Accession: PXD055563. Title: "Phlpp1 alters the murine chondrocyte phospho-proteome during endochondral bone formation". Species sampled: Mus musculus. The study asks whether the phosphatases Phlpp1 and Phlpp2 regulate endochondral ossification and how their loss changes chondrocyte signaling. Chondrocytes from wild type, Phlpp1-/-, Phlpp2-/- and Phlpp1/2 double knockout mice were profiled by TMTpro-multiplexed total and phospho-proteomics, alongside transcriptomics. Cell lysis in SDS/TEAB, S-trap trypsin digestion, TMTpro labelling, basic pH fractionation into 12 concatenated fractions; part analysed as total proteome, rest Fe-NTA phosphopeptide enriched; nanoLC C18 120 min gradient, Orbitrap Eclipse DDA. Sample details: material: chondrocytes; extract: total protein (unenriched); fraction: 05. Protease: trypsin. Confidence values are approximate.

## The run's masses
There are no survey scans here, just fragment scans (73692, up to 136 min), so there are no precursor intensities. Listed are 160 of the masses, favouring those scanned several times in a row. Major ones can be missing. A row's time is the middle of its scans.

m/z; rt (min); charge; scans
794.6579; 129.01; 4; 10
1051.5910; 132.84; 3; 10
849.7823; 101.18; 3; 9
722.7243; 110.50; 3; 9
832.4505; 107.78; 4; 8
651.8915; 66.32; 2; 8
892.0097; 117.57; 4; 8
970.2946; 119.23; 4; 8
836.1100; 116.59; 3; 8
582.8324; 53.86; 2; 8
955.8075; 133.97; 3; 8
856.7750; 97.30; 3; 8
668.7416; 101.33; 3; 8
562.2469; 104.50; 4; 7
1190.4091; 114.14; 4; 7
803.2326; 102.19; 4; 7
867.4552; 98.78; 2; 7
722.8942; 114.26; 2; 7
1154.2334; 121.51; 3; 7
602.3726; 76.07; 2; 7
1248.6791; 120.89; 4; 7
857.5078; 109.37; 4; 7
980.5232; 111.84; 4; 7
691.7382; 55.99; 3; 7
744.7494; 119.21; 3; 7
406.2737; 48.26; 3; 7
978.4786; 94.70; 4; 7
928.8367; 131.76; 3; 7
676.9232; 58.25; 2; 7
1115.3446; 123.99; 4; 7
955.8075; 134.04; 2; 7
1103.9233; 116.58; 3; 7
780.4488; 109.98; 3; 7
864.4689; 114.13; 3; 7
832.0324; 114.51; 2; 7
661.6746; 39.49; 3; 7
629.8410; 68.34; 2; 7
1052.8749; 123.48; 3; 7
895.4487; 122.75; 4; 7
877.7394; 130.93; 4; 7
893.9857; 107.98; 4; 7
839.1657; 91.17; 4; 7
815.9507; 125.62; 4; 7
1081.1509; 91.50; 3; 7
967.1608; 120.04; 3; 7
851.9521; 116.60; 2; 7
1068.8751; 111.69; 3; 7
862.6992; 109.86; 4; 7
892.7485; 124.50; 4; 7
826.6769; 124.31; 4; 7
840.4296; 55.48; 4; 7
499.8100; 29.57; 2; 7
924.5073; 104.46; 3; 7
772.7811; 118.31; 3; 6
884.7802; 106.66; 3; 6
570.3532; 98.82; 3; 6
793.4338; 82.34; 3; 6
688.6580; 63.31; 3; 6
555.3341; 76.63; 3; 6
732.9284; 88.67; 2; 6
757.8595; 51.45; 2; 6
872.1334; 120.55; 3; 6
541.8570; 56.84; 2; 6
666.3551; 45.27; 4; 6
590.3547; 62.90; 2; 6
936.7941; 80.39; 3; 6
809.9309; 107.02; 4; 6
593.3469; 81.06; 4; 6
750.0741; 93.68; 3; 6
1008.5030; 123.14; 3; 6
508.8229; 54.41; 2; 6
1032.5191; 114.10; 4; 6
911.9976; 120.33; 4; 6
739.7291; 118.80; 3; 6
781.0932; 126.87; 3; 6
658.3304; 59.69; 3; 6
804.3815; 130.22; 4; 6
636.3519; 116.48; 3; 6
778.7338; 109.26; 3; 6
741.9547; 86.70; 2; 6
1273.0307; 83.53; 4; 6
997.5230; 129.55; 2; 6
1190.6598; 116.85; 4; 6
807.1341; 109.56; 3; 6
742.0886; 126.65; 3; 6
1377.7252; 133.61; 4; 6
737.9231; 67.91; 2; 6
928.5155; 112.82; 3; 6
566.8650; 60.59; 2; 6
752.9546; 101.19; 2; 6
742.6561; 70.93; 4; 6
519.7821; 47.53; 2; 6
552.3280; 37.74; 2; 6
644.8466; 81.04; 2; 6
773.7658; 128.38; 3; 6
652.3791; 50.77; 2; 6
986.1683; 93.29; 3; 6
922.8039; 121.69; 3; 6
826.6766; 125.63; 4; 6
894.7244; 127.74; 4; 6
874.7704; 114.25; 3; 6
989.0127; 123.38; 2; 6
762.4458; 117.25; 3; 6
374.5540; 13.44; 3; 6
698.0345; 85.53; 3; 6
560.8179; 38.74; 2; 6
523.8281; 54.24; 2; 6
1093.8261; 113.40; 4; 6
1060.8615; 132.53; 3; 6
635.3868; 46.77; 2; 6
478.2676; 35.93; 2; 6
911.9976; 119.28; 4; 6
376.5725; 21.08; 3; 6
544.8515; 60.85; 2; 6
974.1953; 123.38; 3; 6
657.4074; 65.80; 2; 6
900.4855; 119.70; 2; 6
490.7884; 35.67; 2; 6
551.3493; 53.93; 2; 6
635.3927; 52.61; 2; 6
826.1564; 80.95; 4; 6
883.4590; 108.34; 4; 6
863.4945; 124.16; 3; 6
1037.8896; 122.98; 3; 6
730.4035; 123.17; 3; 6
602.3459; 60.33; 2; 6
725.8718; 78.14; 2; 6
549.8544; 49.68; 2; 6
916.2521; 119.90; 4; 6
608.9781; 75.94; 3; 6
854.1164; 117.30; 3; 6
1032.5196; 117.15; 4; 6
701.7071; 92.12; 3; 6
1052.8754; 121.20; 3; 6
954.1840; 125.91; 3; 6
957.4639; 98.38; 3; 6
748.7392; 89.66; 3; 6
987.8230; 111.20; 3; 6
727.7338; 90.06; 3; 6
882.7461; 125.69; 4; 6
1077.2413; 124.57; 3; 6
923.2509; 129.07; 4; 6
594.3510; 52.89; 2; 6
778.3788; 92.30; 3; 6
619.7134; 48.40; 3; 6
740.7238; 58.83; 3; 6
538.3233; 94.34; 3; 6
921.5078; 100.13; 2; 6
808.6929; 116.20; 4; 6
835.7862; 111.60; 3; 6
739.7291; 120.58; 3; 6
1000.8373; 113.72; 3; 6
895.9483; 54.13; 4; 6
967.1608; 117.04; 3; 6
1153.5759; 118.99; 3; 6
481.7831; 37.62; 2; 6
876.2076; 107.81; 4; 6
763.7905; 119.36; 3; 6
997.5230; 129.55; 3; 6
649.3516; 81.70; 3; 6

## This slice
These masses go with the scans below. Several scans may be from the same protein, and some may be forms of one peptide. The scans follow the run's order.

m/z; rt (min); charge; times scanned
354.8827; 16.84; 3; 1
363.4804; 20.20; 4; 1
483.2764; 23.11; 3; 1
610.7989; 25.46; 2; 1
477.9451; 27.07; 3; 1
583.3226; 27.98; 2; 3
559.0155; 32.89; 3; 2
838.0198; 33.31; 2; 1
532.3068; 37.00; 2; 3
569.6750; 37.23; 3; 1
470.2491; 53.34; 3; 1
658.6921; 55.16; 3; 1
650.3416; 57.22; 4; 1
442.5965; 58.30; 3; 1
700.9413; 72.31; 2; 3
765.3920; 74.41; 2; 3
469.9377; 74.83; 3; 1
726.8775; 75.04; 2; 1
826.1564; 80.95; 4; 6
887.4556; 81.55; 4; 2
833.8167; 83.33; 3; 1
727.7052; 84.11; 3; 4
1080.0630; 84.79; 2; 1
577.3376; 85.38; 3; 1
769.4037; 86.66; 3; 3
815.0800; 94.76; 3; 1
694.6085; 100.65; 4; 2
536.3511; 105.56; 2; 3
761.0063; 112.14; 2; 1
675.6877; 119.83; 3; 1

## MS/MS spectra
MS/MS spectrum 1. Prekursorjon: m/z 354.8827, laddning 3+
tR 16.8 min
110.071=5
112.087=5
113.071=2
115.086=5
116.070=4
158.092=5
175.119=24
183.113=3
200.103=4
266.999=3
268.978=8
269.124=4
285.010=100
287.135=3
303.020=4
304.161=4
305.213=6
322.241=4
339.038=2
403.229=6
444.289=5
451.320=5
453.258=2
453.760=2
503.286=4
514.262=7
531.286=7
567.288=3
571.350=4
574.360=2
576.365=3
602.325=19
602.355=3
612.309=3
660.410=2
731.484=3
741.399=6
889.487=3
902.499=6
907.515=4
Peak labels: 175.119 = y1+ +R | 304.161 = y2+ +E | 531.286 = y5+ +VAG | 602.325 = y6+ +A | 158.092 = y1-NH3+ | 287.135 = y2-NH3+ | 514.262 = y5-NH3+ | 112.087 = imm(R-NH3) | 305.213 = intact tag
Candidates:
#1 [+304.2071]-RAVAGER (0.55)
#2 [+304.2071]-RLGAGER (0.25)
The fragments do not clearly separate these candidates.
From: SH2B adapter protein 2 (Sh2b2, Q9JID9), if the peptide is right

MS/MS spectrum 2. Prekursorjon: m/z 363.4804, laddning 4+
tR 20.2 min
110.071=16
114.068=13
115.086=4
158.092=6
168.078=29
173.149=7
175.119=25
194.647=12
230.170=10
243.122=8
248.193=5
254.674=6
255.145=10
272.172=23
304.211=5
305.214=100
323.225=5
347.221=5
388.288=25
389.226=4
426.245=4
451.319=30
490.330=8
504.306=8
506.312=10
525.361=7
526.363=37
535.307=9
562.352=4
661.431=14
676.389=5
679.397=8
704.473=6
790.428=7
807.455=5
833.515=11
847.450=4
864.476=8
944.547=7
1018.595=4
Peak labels: 451.319 = y1+ +K[+304.2071] | 254.674 = y2++ +G | 304.211 = y3++ +V | 704.473 = y4+ +P | 490.330 = y2-H2O+ | 305.214 = intact tag
Candidates:
#1 [+304.2071]-TNRAPVGK[+304.2071] (0.75)
From: Uncharacterized protein (Q8BQS3), if the peptide is right

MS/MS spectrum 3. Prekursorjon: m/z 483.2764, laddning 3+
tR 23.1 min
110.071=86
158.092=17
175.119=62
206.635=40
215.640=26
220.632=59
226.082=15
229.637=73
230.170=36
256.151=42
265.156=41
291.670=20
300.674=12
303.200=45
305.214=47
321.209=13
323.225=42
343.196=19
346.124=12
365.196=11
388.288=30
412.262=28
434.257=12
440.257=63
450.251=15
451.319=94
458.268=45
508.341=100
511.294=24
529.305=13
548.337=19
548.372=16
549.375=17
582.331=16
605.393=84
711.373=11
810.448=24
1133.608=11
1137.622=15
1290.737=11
Peak labels: 451.319 = y1+ +K[+304.2071] | 508.341 = y2+ +G | 605.393 = y3+ +P | 303.200 = y3++ | 458.268 = b1+ +[+304.2071]-H[+15.9949] | 229.637 = b1++ | 529.305 = b2+ +A | 265.156 = b2++ | 300.674 = b3++ +A | 365.196 = b4++ +E | 511.294 = b2-H2O+ | 256.151 = b2-H2O++ | 582.331 = b3-H2O+ | 291.670 = b3-H2O++ | 711.373 = b4-H2O+ | 110.071 = imm(H) | 305.214 = intact tag
Candidates:
#1 [+304.2071]-H[+15.9949]AAENPGK[+304.2071] (0.90)
From: Heterogeneous nuclear ribonucleoprotein U (Hnrnpu, Q8VEK3)

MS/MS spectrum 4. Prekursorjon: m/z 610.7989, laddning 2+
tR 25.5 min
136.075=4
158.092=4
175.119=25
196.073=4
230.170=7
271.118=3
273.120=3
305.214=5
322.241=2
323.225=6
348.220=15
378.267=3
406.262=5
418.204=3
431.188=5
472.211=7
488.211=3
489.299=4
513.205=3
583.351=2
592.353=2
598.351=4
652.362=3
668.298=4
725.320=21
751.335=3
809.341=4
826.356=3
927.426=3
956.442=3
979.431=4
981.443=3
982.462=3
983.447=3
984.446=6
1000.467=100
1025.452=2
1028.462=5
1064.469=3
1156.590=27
Peak labels: 175.119 = y1+ +R | 418.204 = y3+ +QD | 668.298 = y5+ +YS | 406.262 = b1+ +[+304.2071]-T | 158.092 = y1-NH3+ | 273.120 = y2-NH3+ | 488.211 = y4-NH3+ | 751.335 = y6-CH4SO+ | 489.299 = b2-CH4SO+ | 652.362 = b3-CH4SO+ | 1028.462 = b6-H2O+ | 378.267 = a1+ | 136.075 = imm(Y) | 305.214 = intact tag
Candidates:
#1 [+304.2071]-TM[+15.9949]YSQDR (0.99)
From: Small ribosomal subunit protein mS22 (Mrps22, Q9CXW2)

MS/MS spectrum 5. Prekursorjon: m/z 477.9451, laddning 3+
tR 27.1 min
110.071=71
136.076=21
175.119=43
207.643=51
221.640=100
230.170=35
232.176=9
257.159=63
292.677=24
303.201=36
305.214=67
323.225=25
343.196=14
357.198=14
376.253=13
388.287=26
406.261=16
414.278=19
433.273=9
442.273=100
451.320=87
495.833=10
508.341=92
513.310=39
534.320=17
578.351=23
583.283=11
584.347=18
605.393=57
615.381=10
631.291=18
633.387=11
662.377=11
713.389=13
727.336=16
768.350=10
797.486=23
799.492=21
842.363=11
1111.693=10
Compared with scan 3, this peptide measures about 15.99 Da lighter. The peaks in common include scan 3's y1+, y2+, y3+ and y3++. Moved by the same mass, divided by the ion's charge: scan 3's b1+ to 442.273, b1++ to 221.640, b2+ to 513.310, b2++ to 257.159, b3++ to 292.677.
Peak labels: 451.320 = y1+ +K[+304.2071] | 508.341 = y2+ +G | 605.393 = y3+ +P | 303.201 = y3++ | 442.273 = b1+ +[+304.2071]-H | 221.640 = b1++ | 513.310 = b2+ +A | 257.159 = b2++ | 584.347 = b3+ +A | 292.677 = b3++ | 713.389 = b4+ +E | 357.198 = b4++ | 414.278 = a1+ | 110.071 = imm(H) | 305.214 = intact tag
Candidates:
#1 [+304.2071]-HAAENPGK[+304.2071] (0.99)
From: Heterogeneous nuclear ribonucleoprotein U (Hnrnpu, Q8VEK3)

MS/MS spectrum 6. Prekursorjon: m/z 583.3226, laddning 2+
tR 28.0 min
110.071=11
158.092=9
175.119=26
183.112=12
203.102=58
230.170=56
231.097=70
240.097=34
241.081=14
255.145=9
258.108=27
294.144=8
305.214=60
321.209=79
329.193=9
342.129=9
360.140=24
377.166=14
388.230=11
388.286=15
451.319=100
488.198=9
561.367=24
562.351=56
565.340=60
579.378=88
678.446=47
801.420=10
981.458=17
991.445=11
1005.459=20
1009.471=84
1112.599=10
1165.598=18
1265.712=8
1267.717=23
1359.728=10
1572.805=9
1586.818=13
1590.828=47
Peak labels: 451.319 = y1+ +K[+304.2071] | 579.378 = y2+ +Q | 678.446 = y3+ +V | 231.097 = b2+ +TE | 360.140 = b3+ +E | 488.198 = b4+ +Q | 561.367 = y2-H2O+ | 562.351 = y2-NH3+ | 342.129 = b3-H2O+ | 203.102 = a2+ | 305.214 = intact tag
Candidates:
#1 TEEQVQK[+304.2071] (0.99)
From: Chromodomain-helicase-DNA-binding protein 8 (Chd8, Q09XV5) (or a close relative)

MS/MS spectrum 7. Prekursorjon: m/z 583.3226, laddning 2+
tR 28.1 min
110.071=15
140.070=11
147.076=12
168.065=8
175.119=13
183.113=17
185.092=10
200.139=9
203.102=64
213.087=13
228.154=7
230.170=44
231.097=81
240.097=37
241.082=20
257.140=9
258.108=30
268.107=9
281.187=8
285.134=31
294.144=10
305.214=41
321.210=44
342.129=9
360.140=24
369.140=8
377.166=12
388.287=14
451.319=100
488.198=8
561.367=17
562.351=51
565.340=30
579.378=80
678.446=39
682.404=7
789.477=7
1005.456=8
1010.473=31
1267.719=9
The same precursor as scan 6 and at about the same time. Recurring here: that scan's b2+, b3+, b4+, y1+, y2+ and y3+.
Peak labels: 451.319 = y1+ +K[+304.2071] | 579.378 = y2+ +Q | 678.446 = y3+ +V | 231.097 = b2+ +TE | 360.140 = b3+ +E | 488.198 = b4+ +Q | 561.367 = y2-H2O+ | 562.351 = y2-NH3+ | 789.477 = y4-NH3+ | 213.087 = b2-H2O+ | 342.129 = b3-H2O+ | 203.102 = a2+ | 240.097 = internal EQ-H2O | 258.108 = internal EQ | 305.214 = intact tag
Candidates:
#1 TEEQVQK[+304.2071] (0.99)
From: Chromodomain-helicase-DNA-binding protein 8 (Chd8, Q09XV5) (or a close relative)

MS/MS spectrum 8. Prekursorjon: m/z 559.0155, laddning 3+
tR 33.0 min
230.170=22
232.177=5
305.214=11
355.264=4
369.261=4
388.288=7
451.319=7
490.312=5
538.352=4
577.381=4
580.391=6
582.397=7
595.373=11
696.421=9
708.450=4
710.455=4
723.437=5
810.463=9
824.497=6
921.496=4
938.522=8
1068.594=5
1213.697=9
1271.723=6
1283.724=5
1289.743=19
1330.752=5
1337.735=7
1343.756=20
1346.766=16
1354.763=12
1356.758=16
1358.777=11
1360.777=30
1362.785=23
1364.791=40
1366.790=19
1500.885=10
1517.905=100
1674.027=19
Peak labels: 451.319 = y1+ +K[+304.2071] | 538.352 = y2+ +S | 595.373 = y3+ +G | 696.421 = y4+ +T | 810.463 = y5+ +N | 938.522 = y6+ +Q | 369.261 = b1++ +[+304.2071]-K[+304.2071] | 490.312 = b3++ +QN | 921.496 = y6-NH3+ | 305.214 = intact tag
Candidates:
#1 [+304.2071]-K[+304.2071]QNTGSK[+304.2071] (0.90)
From: Heterogeneous nuclear ribonucleoprotein U (Hnrnpu, Q8VEK3)

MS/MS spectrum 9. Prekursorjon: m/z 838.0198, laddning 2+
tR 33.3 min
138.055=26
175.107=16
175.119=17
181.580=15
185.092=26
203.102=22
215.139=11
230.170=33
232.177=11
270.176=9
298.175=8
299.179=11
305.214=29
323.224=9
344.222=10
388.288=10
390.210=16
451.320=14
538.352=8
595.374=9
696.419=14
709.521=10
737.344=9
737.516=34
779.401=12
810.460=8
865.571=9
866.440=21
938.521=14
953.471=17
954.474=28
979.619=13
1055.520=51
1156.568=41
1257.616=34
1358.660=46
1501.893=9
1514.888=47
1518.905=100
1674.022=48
Same neutral mass as scan 8, at another charge and at about the same time. Recurring here: scan 8's y1+, y2+, y3+, y4+, y5+ and y6+.
Peak labels: 451.320 = y1+ +K[+304.2071] | 538.352 = y2+ +S | 595.374 = y3+ +G | 696.419 = y4+ +T | 810.460 = y5+ +N | 938.521 = y6+ +Q | 737.516 = b1+ +[+304.2071]-K[+304.2071] | 865.571 = b2+ +Q | 979.619 = b3+ +N | 709.521 = a1+ | 305.214 = intact tag
Candidates:
#1 [+304.2071]-K[+304.2071]QNTGSK[+304.2071] (0.99)
From: Heterogeneous nuclear ribonucleoprotein U (Hnrnpu, Q8VEK3)

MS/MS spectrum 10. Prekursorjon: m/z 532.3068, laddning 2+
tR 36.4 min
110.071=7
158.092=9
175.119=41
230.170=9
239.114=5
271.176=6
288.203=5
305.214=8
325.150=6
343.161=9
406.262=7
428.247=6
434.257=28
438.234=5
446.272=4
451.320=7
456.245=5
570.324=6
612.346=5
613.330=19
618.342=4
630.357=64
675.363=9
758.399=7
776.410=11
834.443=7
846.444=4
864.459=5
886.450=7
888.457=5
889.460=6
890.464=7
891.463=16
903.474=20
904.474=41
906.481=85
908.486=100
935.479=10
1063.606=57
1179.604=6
Peak labels: 175.119 = y1+ +R | 288.203 = y2+ +L | 446.272 = y4+ +GT | 630.357 = y6+ +PS | 434.257 = b1+ +[+304.2071]-E | 618.342 = b3+ +PS | 675.363 = b4+ +G | 776.410 = b5+ +T | 158.092 = y1-NH3+ | 271.176 = y2-NH3+ | 612.346 = y6-H2O+ | 613.330 = y6-NH3+ | 758.399 = b5-H2O+ | 406.262 = a1+ | 1063.606 = p+ | 343.161 = internal PSGT | 456.245 = internal PSGTL | 305.214 = intact tag
Candidates:
#1 [+304.2071]-EPSGTLR (0.99)
From: Small ribosomal subunit protein mS22 (Mrps22, Q9CXW2)

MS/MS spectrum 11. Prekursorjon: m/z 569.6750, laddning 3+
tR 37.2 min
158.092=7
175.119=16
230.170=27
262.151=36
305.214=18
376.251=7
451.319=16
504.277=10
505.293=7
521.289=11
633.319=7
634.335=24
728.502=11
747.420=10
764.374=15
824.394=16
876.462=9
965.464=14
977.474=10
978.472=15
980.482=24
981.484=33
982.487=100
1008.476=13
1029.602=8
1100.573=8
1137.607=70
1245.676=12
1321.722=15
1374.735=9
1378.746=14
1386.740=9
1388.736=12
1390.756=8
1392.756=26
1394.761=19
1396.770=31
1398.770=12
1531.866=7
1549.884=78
Peak labels: 451.319 = y1+ +K[+304.2071] | 521.289 = b2+ +[+304.2071]-SE | 824.394 = b5+ +SES | 305.214 = intact tag
Candidates:
#1 [+304.2071]-SESESK[+304.2071]K[+304.2071] (0.40)
#2 [+304.2071]-TDTSDK[+304.2071]K[+304.2071] (0.20)
The fragments do not clearly separate these candidates.
Apparently also in the isolation window: [+304.2071]-AEELESR (2+), giving 175.119 = y1+ | 262.151 = y2+ | 504.277 = y4+ | 505.293 = b2+ | 633.319 = y5+ | 634.335 = b3+ | 747.420 = b4+ | 876.462 = b5+

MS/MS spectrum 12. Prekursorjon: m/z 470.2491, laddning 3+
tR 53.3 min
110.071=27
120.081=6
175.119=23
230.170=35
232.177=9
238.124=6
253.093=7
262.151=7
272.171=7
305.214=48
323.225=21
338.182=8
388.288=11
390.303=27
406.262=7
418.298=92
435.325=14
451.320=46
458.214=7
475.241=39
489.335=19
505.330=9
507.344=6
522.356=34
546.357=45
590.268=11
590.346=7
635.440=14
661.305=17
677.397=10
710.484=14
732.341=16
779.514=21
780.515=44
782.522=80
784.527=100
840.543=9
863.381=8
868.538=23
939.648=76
Peak labels: 175.119 = y1+ +R | 338.182 = y2+ +Y | 475.241 = y3+ +H | 238.124 = y3++ | 590.268 = y4+ +D | 661.305 = y5+ +A | 732.341 = y6+ +A | 863.381 = y7+ +M | 418.298 = b1+ +[+304.2071]-L | 546.357 = b2+ +Q | 677.397 = b3+ +M | 458.214 = y3-NH3+ | 390.303 = a1+ | 110.071 = imm(H) | 305.214 = intact tag
Candidates:
#1 [+304.2071]-LQMAADHYR (0.99)
From: Tax1-binding protein 1 homolog (Tax1bp1, Q3UKC1)

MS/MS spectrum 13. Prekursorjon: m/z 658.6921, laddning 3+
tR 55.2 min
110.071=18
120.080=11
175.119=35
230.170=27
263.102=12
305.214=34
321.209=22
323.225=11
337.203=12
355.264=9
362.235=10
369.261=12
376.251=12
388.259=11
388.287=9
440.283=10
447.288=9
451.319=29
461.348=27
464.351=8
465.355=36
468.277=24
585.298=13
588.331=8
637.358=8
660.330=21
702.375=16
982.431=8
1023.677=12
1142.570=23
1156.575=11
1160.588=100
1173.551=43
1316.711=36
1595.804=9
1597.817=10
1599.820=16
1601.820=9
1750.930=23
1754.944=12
Peak labels: 175.119 = y1+ +R | 660.330 = y5+ | 369.261 = b1++ +[+304.2071]-K[+304.2071] | 1173.551 = y10-CH4SO+ | 637.358 = p-CH4SO+++ | 120.080 = imm(F) | 305.214 = intact tag
Candidates:
#1 [+304.2071]-K[+304.2071]PAFM[+15.9949]DEEVQR (0.90)
From: Small ribosomal subunit protein mS22 (Mrps22, Q9CXW2)

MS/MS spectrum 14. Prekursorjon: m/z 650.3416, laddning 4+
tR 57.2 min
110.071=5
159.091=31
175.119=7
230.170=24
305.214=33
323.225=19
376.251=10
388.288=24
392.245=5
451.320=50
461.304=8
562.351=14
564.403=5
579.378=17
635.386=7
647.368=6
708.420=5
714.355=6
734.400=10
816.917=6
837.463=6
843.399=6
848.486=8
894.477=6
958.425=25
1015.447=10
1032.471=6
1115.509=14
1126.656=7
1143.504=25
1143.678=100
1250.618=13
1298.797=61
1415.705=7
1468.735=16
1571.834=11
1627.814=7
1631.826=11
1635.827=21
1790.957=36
Peak labels: 451.320 = y1+ +K[+304.2071] | 579.378 = y2+ +Q | 708.420 = y3+ +E | 837.463 = y4+ +E | 635.386 = y5++ +K[+304.2071] | 714.355 = b5+ | 843.399 = b6+ +E | 958.425 = b7+ +D | 1015.447 = b8+ +G | 1143.504 = b9+ +Q | 562.351 = y2-NH3+ | 1115.509 = a9+ | 159.091 = imm(W) | 305.214 = intact tag
Candidates:
#1 LWREEEDGQWK[+304.2071]EEQK[+304.2071] (0.99)
From: Protein SEC13 homolog (Sec13, Q9D1M0)

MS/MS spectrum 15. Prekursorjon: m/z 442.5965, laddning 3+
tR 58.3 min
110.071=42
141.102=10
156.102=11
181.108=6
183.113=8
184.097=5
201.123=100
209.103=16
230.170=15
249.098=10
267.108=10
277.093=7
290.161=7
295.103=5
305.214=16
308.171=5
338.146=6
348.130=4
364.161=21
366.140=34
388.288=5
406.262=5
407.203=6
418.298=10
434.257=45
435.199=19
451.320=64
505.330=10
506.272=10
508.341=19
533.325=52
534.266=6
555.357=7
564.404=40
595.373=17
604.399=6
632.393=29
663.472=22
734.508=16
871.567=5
Peak labels: 451.320 = y1+ +K[+304.2071] | 564.404 = y2+ +L | 663.472 = y3+ +V | 734.508 = y4+ +A | 871.567 = y5+ +H | 201.123 = a2+ | 308.171 = internal HAV | 338.146 = internal EHA | 364.161 = internal PEH | 435.199 = internal PEHA | 534.266 = internal PEHAV | 110.071 = imm(H) | 305.214 = intact tag
Candidates:
#1 DLPEHAVLK[+304.2071] (0.99)
From: Heterogeneous nuclear ribonucleoprotein U (Hnrnpu, Q8VEK3)

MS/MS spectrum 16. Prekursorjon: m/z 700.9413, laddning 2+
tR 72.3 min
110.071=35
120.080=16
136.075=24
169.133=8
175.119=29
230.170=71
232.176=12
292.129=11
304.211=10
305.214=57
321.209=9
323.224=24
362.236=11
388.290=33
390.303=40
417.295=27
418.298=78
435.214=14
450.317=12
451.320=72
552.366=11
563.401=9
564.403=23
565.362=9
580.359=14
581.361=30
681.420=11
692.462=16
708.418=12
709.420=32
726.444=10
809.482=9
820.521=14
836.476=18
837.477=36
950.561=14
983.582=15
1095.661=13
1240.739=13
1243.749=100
Peak labels: 451.320 = y1+ +K[+304.2071] | 564.403 = y2+ +I | 692.462 = y3+ +Q | 820.521 = y5+ +GA | 983.582 = y6+ +Y | 418.298 = b1+ +[+304.2071]-L | 581.361 = b2+ +Y | 709.420 = b4+ +GA | 837.477 = b5+ +Q | 950.561 = b6+ +I | 390.303 = a1+ | 681.420 = a4+ | 809.482 = a5+ | 292.129 = internal YGA | 136.075 = imm(Y) | 305.214 = intact tag
Candidates:
#1 [+304.2071]-LYGAQIK[+304.2071] (0.98)
From: CBY1-interacting BAR domain-containing protein 2 (Cibar2, Q3V2J0)

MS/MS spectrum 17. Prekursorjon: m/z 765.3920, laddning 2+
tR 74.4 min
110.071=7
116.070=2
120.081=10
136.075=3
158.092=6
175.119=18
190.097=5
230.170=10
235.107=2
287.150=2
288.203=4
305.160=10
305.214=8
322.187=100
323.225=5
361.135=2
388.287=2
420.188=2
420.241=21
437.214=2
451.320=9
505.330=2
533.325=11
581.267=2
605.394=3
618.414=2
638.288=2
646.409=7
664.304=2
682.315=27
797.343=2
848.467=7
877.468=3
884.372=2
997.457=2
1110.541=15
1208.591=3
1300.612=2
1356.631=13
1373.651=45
Peak labels: 175.119 = y1+ +R | 322.187 = y2+ +F | 437.214 = y3+ +D | 581.267 = y5+ +SG | 682.315 = y6+ +T | 797.343 = y7+ +D | 884.372 = y8+ +S | 997.457 = y9+ +I | 1110.541 = y10+ +I | 420.241 = b1+ +[+304.2071]-D | 533.325 = b2+ +I | 646.409 = b3+ +I | 848.467 = b5+ +SD | 1208.591 = b9+ | 158.092 = y1-NH3+ | 305.160 = y2-NH3+ | 420.188 = y3-NH3+ | 664.304 = y6-H2O+ | 505.330 = a2+ | 618.414 = a3+ | 361.135 = internal DTSG | 120.081 = imm(F) | 305.214 = intact tag
Candidates:
#1 [+304.2071]-DIISDTSGDFR (0.99)
From: Annexin A2 (Anxa2, P07356)

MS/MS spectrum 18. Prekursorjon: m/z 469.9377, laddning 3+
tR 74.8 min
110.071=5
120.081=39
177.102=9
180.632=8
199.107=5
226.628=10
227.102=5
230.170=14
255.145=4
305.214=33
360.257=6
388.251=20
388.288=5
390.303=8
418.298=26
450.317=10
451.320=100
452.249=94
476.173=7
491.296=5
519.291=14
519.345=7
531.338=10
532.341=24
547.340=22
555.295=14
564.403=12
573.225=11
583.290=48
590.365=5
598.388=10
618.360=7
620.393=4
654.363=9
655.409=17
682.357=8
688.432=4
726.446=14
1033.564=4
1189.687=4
Peak labels: 451.320 = y1+ +K[+304.2071] | 598.388 = y2+ +F | 655.409 = y3+ +G | 726.446 = y4+ +A | 452.249 = b1+ +[+304.2071]-M[+15.9949] | 583.290 = b2+ +M | 682.357 = b3+ +V | 519.291 = b2-CH4SO+ | 618.360 = b3-CH4SO+ | 555.295 = a2+ | 654.363 = a3+ | 120.081 = imm(F) | 305.214 = intact tag
Candidates:
#1 [+304.2071]-M[+15.9949]MVAGFK[+304.2071] (0.99)
From: Heterogeneous nuclear ribonucleoprotein U (Hnrnpu, Q8VEK3)

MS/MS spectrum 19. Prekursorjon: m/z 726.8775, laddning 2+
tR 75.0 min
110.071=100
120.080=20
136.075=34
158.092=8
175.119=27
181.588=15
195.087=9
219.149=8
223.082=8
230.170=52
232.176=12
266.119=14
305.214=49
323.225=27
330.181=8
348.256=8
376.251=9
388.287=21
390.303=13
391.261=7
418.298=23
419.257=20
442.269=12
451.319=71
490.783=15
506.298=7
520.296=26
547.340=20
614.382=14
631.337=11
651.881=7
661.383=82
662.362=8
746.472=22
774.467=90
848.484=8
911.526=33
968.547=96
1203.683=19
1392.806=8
Peak labels: 418.298 = b1+ +[+304.2071]-L | 547.340 = b2+ +E | 661.383 = b3+ +N | 774.467 = b4+ +L | 911.526 = b5+ +H | 968.547 = b6+ +G | 520.296 = b7++ +A | 390.303 = a1+ | 746.472 = a4+ | 195.087 = internal HG | 110.071 = imm(H) | 136.075 = imm(Y) | 305.214 = intact tag
Candidates:
#1 [+304.2071]-LENLHGAMYT (0.98)
From: E3 ubiquitin-protein ligase RNF181 (Rnf181, Q9CY62)

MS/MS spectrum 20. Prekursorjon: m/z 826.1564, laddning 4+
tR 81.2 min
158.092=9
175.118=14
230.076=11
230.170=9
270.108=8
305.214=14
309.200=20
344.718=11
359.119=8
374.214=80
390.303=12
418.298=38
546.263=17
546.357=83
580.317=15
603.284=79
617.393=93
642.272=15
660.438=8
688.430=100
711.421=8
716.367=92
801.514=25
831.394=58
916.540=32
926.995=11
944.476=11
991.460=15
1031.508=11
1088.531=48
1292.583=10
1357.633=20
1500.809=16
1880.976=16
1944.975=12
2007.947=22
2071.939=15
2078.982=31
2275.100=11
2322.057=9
Peak labels: 175.118 = y1+ +R | 374.214 = y4+ +AAG | 546.263 = y6+ +GD | 603.284 = y7+ +G | 716.367 = y8+ +L | 831.394 = y9+ +D | 944.476 = y10+ +L | 1031.508 = y11+ +S | 1088.531 = y12+ +G | 1357.633 = y15+ +PGN[+0.9840] | 2071.939 = y22+ | 418.298 = b1+ +[+304.2071]-L | 546.357 = b2+ +Q | 617.393 = b3+ +A | 688.430 = b4+ +A | 801.514 = b5+ +L | 916.540 = b6+ +D | 1500.809 = b12+ | 1944.975 = b16+ | 158.092 = y1-NH3+ | 2007.947 = y22-CH4SO+ | 2078.982 = y23-CH4SO+ | 2322.057 = y25-CH4SO+ | 1880.976 = b16-CH4SO+ | 390.303 = a1+ | 660.438 = a4+ | 230.076 = internal DN | 270.108 = internal PGN[+0.9840] | 359.119 = internal DNE | 305.214 = intact tag
Candidates:
#1 [+304.2071]-LQAALDNEAGGRPAM[+15.9949]EPGN[+0.9840]GSLDLGGDAAGR (0.65)
#2 [+304.2071]-LQAALDNEAGGRP[+15.9949]AMEPGN[+0.9840]GSLDLGGDAAGR (0.30)
Same sequence; the site is what is uncertain.
From: Heterogeneous nuclear ribonucleoprotein U (Hnrnpu, Q8VEK3)

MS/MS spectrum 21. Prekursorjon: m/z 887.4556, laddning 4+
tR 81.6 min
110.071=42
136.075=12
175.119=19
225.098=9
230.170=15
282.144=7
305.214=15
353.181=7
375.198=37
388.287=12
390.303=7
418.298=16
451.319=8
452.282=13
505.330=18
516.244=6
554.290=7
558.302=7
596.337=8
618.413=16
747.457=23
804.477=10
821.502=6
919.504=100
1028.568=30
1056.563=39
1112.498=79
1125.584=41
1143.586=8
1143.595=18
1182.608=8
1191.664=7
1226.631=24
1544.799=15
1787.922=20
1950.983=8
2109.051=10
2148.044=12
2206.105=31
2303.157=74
Peak labels: 175.119 = y1+ +R | 375.198 = y3+ +AE | 1112.498 = y9+ | 1544.799 = y10+ +K[+304.2071] | 1787.922 = y13+ +GSV | 1950.983 = y14+ +Y | 2109.051 = y16+ +SA | 2206.105 = y17+ +P | 2303.157 = y18+ +P | 418.298 = b1+ +[+304.2071]-L | 505.330 = b2+ +S | 618.413 = b3+ +L | 747.457 = b4+ +E | 804.477 = b5+ +G | 919.504 = b6+ +D | 1056.563 = b7+ +H | 1143.595 = b8+ +S | 1125.584 = b8-H2O+ | 1226.631 = b9-H2O+ | 390.303 = a1+ | 1028.568 = a7+ | 225.098 = internal HS | 282.144 = internal PPS | 353.181 = internal PPSA | 516.244 = internal PPSAY | 110.071 = imm(H) | 136.075 = imm(Y) | 305.214 = intact tag
Candidates:
#1 [+304.2071]-LSLEGDHSTPPSAYGSVK[+304.2071]PYTNFDAER (0.99)
From: Annexin A2 (Anxa2, P07356)

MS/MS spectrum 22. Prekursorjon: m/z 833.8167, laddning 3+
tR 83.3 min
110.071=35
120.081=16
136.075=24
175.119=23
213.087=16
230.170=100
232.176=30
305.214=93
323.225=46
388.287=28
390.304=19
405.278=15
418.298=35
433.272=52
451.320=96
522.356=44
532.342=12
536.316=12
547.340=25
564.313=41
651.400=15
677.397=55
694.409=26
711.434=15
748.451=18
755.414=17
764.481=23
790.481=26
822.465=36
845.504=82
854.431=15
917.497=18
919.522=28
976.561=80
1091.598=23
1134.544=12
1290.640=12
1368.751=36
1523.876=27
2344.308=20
Peak labels: 451.320 = y1+ +K[+304.2071] | 522.356 = y2+ +A | 651.400 = y3+ +E | 764.481 = y4+ +L | 1091.598 = y7+ +DPD | 433.272 = b1+ +[+304.2071]-Q | 564.313 = b2+ +M | 677.397 = b3+ +I | 790.481 = b4+ +L | 919.522 = b5+ +E | 1523.876 = b8+ +GK[+304.2071]D | 405.278 = a1+ | 536.316 = a2+ | 305.214 = intact tag
Candidates:
#1 [+304.2071]-QMILEGK[+304.2071]DPDLEAK[+304.2071] (0.99)
From: Probable ATP-dependent RNA helicase DDX49 (Ddx49, Q4FZF3)

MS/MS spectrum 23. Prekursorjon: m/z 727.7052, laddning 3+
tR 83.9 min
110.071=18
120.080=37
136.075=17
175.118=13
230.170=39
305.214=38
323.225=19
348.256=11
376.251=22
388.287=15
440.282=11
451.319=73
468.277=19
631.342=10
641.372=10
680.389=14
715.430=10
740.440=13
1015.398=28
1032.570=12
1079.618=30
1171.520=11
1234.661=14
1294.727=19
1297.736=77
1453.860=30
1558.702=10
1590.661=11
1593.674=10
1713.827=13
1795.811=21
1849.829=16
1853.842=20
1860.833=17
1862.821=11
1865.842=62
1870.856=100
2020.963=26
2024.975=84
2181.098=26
Peak labels: 451.319 = y1+ +K[+304.2071] | 1032.570 = y6+ | 1713.827 = y13+ | 468.277 = b1+ +[+304.2071]-Y | 631.342 = b2+ +Y | 440.282 = a1+ | 2181.098 = p+ | 136.075 = imm(Y) | 305.214 = intact tag
Candidates:
#1 [+304.2071]-YYTSASGDEMVSLK[+304.2071] plus a sodium ion in place of a proton (+21.982 Da), site not determined (0.40)
From: Heat shock protein HSP 90-alpha (Hsp90aa1, P07901), if the peptide is right

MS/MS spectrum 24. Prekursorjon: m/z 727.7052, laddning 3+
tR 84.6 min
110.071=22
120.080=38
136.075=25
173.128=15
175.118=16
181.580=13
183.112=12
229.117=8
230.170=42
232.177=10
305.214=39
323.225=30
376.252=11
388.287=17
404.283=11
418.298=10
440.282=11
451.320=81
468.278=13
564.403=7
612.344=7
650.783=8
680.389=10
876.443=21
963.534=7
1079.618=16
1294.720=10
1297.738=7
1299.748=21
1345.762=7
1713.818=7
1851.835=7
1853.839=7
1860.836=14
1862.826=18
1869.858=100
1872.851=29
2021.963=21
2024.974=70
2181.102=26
Peak labels: 451.320 = y1+ +K[+304.2071] | 564.403 = y2+ +L | 1713.818 = y13+ | 468.278 = b1+ +[+304.2071]-Y | 440.282 = a1+ | 2181.102 = p+ | 136.075 = imm(Y) | 305.214 = intact tag
Candidates:
#1 [+304.2071]-YYTSASGDEMVSLK[+304.2071], carrying a sodium ion in place of a proton (+21.982 Da) at an undetermined site (0.40)
From: Heat shock protein HSP 90-alpha (Hsp90aa1, P07901), if the peptide is right

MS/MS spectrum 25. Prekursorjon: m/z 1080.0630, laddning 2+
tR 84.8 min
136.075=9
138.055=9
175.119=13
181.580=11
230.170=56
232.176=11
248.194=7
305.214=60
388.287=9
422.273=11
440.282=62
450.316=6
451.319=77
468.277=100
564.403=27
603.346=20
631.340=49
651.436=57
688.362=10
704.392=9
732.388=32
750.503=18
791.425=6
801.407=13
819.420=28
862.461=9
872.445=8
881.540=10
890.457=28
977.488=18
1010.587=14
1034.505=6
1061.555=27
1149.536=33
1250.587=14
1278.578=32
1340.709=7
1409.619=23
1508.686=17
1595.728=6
Peak labels: 451.319 = y1+ +K[+304.2071] | 564.403 = y2+ +L | 651.436 = y3+ +S | 750.503 = y4+ +V | 881.540 = y5+ +M | 1010.587 = y6+ +E | 1340.709 = y10+ | 468.277 = b1+ +[+304.2071]-Y | 631.340 = b2+ +Y | 732.388 = b3+ +T | 819.420 = b4+ +S | 890.457 = b5+ +A | 977.488 = b6+ +S | 1034.505 = b7+ +G | 1149.536 = b8+ +D | 1278.578 = b9+ +E | 1409.619 = b10+ +M | 1508.686 = b11+ +V | 1595.728 = b12+ +S | 801.407 = b4-H2O+ | 872.445 = b5-H2O+ | 440.282 = a1+ | 603.346 = a2+ | 704.392 = a3+ | 791.425 = a4+ | 862.461 = a5+ | 1250.587 = a9+ | 136.075 = imm(Y) | 305.214 = intact tag
Candidates:
#1 [+304.2071]-YYTSASGDEMVSLK[+304.2071] (0.99)
From: Heat shock protein HSP 90-alpha (Hsp90aa1, P07901)

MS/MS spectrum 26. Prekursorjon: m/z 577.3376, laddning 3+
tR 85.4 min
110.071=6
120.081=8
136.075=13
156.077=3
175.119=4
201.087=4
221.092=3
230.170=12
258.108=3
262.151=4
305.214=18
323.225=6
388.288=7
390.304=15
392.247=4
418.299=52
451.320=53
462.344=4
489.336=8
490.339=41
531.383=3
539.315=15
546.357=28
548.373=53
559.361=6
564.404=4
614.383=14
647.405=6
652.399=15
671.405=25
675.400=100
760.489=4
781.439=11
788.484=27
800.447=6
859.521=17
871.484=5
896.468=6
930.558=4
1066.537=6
Peak labels: 451.320 = y1+ +K[+304.2071] | 614.383 = y2+ +Y | 671.405 = y3+ +G | 800.447 = y4+ +E | 871.484 = y5+ +A | 418.299 = b1+ +[+304.2071]-L | 546.357 = b2+ +Q | 675.400 = b3+ +E | 788.484 = b4+ +L | 859.521 = b5+ +A | 930.558 = b6+ +A | 390.304 = a1+ | 647.405 = a3+ | 760.489 = a4+ | 201.087 = internal AE | 221.092 = internal GY | 258.108 = internal QE | 136.075 = imm(Y) | 305.214 = intact tag
Candidates:
#1 [+304.2071]-LQELAAEGYK[+304.2071] (0.99)
From: Bifunctional polynucleotide phosphatase/kinase (Pnkp, Q9JLV6)

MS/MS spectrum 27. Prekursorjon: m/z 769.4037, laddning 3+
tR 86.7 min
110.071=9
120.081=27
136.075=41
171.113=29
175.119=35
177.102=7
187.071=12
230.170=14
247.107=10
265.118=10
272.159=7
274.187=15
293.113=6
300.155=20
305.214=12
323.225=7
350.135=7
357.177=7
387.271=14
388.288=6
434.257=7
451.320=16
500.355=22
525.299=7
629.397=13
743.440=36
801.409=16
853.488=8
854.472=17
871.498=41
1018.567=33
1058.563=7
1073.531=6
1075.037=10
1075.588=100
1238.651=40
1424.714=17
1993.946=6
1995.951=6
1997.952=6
Peak labels: 175.119 = y1+ +R | 525.299 = b2+ +[+304.2071]-GY | 801.409 = b4+ +FE | 120.081 = imm(F) | 136.075 = imm(Y) | 305.214 = intact tag
Candidates:
#1 [+304.2071]-GYFEYIEENK[+304.2071]YSR (0.90)
From: Heterogeneous nuclear ribonucleoprotein U (Hnrnpu, Q8VEK3)

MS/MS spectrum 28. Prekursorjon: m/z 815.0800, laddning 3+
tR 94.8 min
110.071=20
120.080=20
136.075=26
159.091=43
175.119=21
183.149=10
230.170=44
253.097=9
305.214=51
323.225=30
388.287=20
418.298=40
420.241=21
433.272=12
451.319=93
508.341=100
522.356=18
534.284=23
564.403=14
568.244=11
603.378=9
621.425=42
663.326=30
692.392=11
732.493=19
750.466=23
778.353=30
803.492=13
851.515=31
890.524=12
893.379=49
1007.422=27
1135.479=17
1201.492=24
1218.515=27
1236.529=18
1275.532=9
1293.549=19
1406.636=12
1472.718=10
Peak labels: 451.319 = y1+ +K[+304.2071] | 508.341 = y2+ +G | 621.425 = y3+ +L | 750.466 = y4+ +E | 851.515 = y5+ +T | 420.241 = b1+ +[+304.2071]-D | 534.284 = b2+ +N | 663.326 = b3+ +E | 778.353 = b4+ +D | 893.379 = b5+ +D | 1007.422 = b6+ +N | 1135.479 = b7+ +Q | 1236.529 = b8+ +T | 1293.549 = b9+ +G | 1406.636 = b10+ +L | 1218.515 = b8-H2O+ | 1275.532 = b9-H2O+ | 159.091 = imm(W) | 305.214 = intact tag
Candidates:
#1 [+304.2071]-DNEDDNQTGLWTELGK[+304.2071] (0.99)
From: Glomulin (Glmn, Q8BZM1)

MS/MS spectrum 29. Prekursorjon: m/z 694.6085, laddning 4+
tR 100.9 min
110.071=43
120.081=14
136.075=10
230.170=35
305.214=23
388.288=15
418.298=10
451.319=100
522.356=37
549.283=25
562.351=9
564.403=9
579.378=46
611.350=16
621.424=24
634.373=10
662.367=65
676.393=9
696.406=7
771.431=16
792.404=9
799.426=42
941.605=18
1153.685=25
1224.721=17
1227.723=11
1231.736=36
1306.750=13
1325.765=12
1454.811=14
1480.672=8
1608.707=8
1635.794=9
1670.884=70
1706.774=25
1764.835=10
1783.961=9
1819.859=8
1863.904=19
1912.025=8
Peak labels: none made
Candidates: no reliable match
Several fragments fit a peptide of similar m/z: [+304.2071]-GK[+304.2071]FPDATETDLQELVAK[+304.2071] (4+), giving 451.319 = y1+ | 522.356 = y2+ | 621.424 = y3+ | 941.605 = b3+ | 1153.685 = b5+ | 1224.721 = b6+ | 1325.765 = b7+ | 1454.811 = b8+ | 1670.884 = b10+ | 1783.961 = b11+ | 1912.025 = b12+

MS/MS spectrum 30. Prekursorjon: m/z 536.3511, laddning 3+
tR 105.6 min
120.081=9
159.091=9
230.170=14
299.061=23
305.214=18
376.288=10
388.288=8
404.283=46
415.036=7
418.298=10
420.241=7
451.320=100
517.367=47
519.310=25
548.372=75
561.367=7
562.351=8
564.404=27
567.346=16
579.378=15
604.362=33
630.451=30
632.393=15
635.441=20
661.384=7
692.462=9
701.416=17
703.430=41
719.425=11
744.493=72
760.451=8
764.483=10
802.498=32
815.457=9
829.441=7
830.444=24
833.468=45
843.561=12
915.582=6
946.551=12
Peak labels: 451.320 = y1+ +K[+304.2071] | 564.404 = y2+ +L | 635.441 = y3+ +A | 764.483 = y4+ +E | 404.283 = b1+ +[+304.2071]-V | 517.367 = b2+ +I | 630.451 = b3+ +L | 744.493 = b4+ +N | 843.561 = b5+ +V | 376.288 = a1+ | 305.214 = intact tag
Candidates:
#1 [+304.2071]-VILNVEALK[+304.2071] (0.99)
From: DENN domain-containing protein 10 (Dennd10, Q9D8N2)
Apparently also in the isolation window: [+304.2071]-DVLSNLIPK[+304.2071] (3+), giving 519.310 = b2+ | 548.372 = y2+ | 632.393 = b3+ | 719.425 = b4+ | 833.468 = b5+ | 946.551 = b6+

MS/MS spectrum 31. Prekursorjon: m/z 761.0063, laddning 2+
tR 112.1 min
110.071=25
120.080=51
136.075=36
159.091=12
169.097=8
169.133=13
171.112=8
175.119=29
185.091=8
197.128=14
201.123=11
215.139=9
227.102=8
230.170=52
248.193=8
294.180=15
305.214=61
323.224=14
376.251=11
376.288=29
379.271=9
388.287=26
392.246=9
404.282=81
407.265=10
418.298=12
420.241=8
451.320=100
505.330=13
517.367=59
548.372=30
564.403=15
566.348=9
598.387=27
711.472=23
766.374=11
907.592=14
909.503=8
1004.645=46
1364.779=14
Peak labels: 451.320 = y1+ +K[+304.2071] | 598.387 = y2+ +F | 907.592 = y5+ +PVI | 1004.645 = y6+ +P | 404.282 = b1+ +[+304.2071]-V | 517.367 = b2+ +L | 711.472 = b4+ +PP | 376.288 = a1+ | 169.133 = internal PV-CO | 197.128 = internal PV | 294.180 = internal PPV | 407.265 = internal LPPV | 120.080 = imm(F) | 305.214 = intact tag
Candidates:
#1 [+304.2071]-VLPPVIFK[+304.2071] (0.99)
From: Small ribosomal subunit protein mS22 (Mrps22, Q9CXW2)

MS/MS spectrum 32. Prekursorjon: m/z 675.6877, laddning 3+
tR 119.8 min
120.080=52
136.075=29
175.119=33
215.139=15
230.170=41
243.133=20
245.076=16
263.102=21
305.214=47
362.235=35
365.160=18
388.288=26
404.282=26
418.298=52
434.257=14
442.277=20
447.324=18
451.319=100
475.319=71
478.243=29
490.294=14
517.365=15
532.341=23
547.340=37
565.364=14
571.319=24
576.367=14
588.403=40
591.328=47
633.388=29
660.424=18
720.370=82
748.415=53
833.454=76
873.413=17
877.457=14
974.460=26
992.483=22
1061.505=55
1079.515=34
Peak labels: 175.119 = y1+ +R | 365.160 = y3+ +CS | 478.243 = y4+ +I | 591.328 = y5+ +I | 720.370 = y6+ +E | 833.454 = y7+ +I | 362.235 = b1+ +[+304.2071]-G | 475.319 = b2+ +L | 532.341 = b3+ +G | 633.388 = b4+ +T | 748.415 = b5+ +D | 877.457 = b6+ +E | 992.483 = b7+ +D | 1079.515 = b8+ +S | 1061.505 = b8-H2O+ | 447.324 = a2+ | 215.139 = internal IE-CO | 243.133 = internal IE | 245.076 = internal DE | 305.214 = intact tag
Candidates:
#1 [+304.2071]-GLGTDEDSLIEIICSR (0.99)
From: Annexin A2 (Anxa2, P07356)

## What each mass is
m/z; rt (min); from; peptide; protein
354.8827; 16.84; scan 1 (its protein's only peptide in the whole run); [+304.2071]-RAVAGER (uncertain); Sh2b2, if the peptide is right (rests on one peptide)
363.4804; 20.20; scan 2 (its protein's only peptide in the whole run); [+304.2071]-TNRAPVGK[+304.2071] (uncertain); Uncharacterized protein (Q8BQS3), if the peptide is right (rests on one peptide)
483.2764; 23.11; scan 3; [+304.2071]-H[+15.9949]AAENPGK[+304.2071]; Hnrnpu
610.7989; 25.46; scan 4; [+304.2071]-TM[+15.9949]YSQDR; Mrps22
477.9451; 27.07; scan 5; [+304.2071]-HAAENPGK[+304.2071]; Hnrnpu
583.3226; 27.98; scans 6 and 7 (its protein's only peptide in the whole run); TEEQVQK[+304.2071]; Chd8 (or a close relative) (rests on one peptide)
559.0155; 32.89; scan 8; [+304.2071]-K[+304.2071]QNTGSK[+304.2071]; Hnrnpu
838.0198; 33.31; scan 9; [+304.2071]-K[+304.2071]QNTGSK[+304.2071]; Hnrnpu
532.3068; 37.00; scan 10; [+304.2071]-EPSGTLR; Mrps22
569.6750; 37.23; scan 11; [+304.2071]-SESESK[+304.2071]K[+304.2071] (only a guess); -
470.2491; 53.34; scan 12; [+304.2071]-LQMAADHYR; Tax1bp1
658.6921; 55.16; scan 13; [+304.2071]-K[+304.2071]PAFM[+15.9949]DEEVQR; Mrps22
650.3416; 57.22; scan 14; LWREEEDGQWK[+304.2071]EEQK[+304.2071]; Sec13
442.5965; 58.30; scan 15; DLPEHAVLK[+304.2071]; Hnrnpu
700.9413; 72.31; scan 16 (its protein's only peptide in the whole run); [+304.2071]-LYGAQIK[+304.2071]; Cibar2 (rests on one peptide)
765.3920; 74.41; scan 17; [+304.2071]-DIISDTSGDFR; Anxa2
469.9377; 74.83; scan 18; [+304.2071]-M[+15.9949]MVAGFK[+304.2071]; Hnrnpu
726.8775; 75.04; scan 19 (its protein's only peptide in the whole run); [+304.2071]-LENLHGAMYT; Rnf181 (rests on one peptide)
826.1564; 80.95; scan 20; [+304.2071]-LQAALDNEAGGRPAM[+15.9949]EPGN[+0.9840]GSLDLGGDAAGR (site uncertain); Hnrnpu
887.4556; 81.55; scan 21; [+304.2071]-LSLEGDHSTPPSAYGSVK[+304.2071]PYTNFDAER; Anxa2
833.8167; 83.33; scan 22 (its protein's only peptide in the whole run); [+304.2071]-QMILEGK[+304.2071]DPDLEAK[+304.2071]; Ddx49 (rests on one peptide)
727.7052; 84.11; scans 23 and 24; [+304.2071]-YYTSASGDEMVSLK[+304.2071], carrying a sodium ion in place of a proton (+21.982 Da) at an undetermined site (only a guess); Hsp90aa1, if the peptide is right
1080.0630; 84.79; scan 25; [+304.2071]-YYTSASGDEMVSLK[+304.2071]; Hsp90aa1
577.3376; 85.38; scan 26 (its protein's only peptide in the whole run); [+304.2071]-LQELAAEGYK[+304.2071]; Pnkp (rests on one peptide)
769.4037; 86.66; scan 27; [+304.2071]-GYFEYIEENK[+304.2071]YSR; Hnrnpu
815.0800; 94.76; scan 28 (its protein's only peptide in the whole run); [+304.2071]-DNEDDNQTGLWTELGK[+304.2071]; Glmn (rests on one peptide)
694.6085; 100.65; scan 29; unassigned; -
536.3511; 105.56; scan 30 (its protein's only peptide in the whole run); [+304.2071]-VILNVEALK[+304.2071]; Dennd10 (rests on one peptide)
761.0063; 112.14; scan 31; [+304.2071]-VLPPVIFK[+304.2071]; Mrps22
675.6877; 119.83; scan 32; [+304.2071]-GLGTDEDSLIEIICSR; Anxa2

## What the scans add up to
- Scans 3, 5, 8, 9, 15, 18, 20 and 27: 6 peptides of Heterogeneous nuclear ribonucleoprotein U (Hnrnpu, Q8VEK3). These scans cover residues 38-68, 232-244, 493-500, 513-519, 603-611 and 658-664 of its 800 residues.
- Scans 4, 10, 13 and 31: 4 peptides of Small ribosomal subunit protein mS22 (Mrps22, Q9CXW2). These scans cover residues 66-76, 175-181, 203-210 and 216-222 of its 359 residues.
- Scans 17, 21 and 32: 3 peptides of Annexin A2 (Anxa2, P07356). These scans cover residues 11-37, 120-135 and 158-168 of its 339 residues.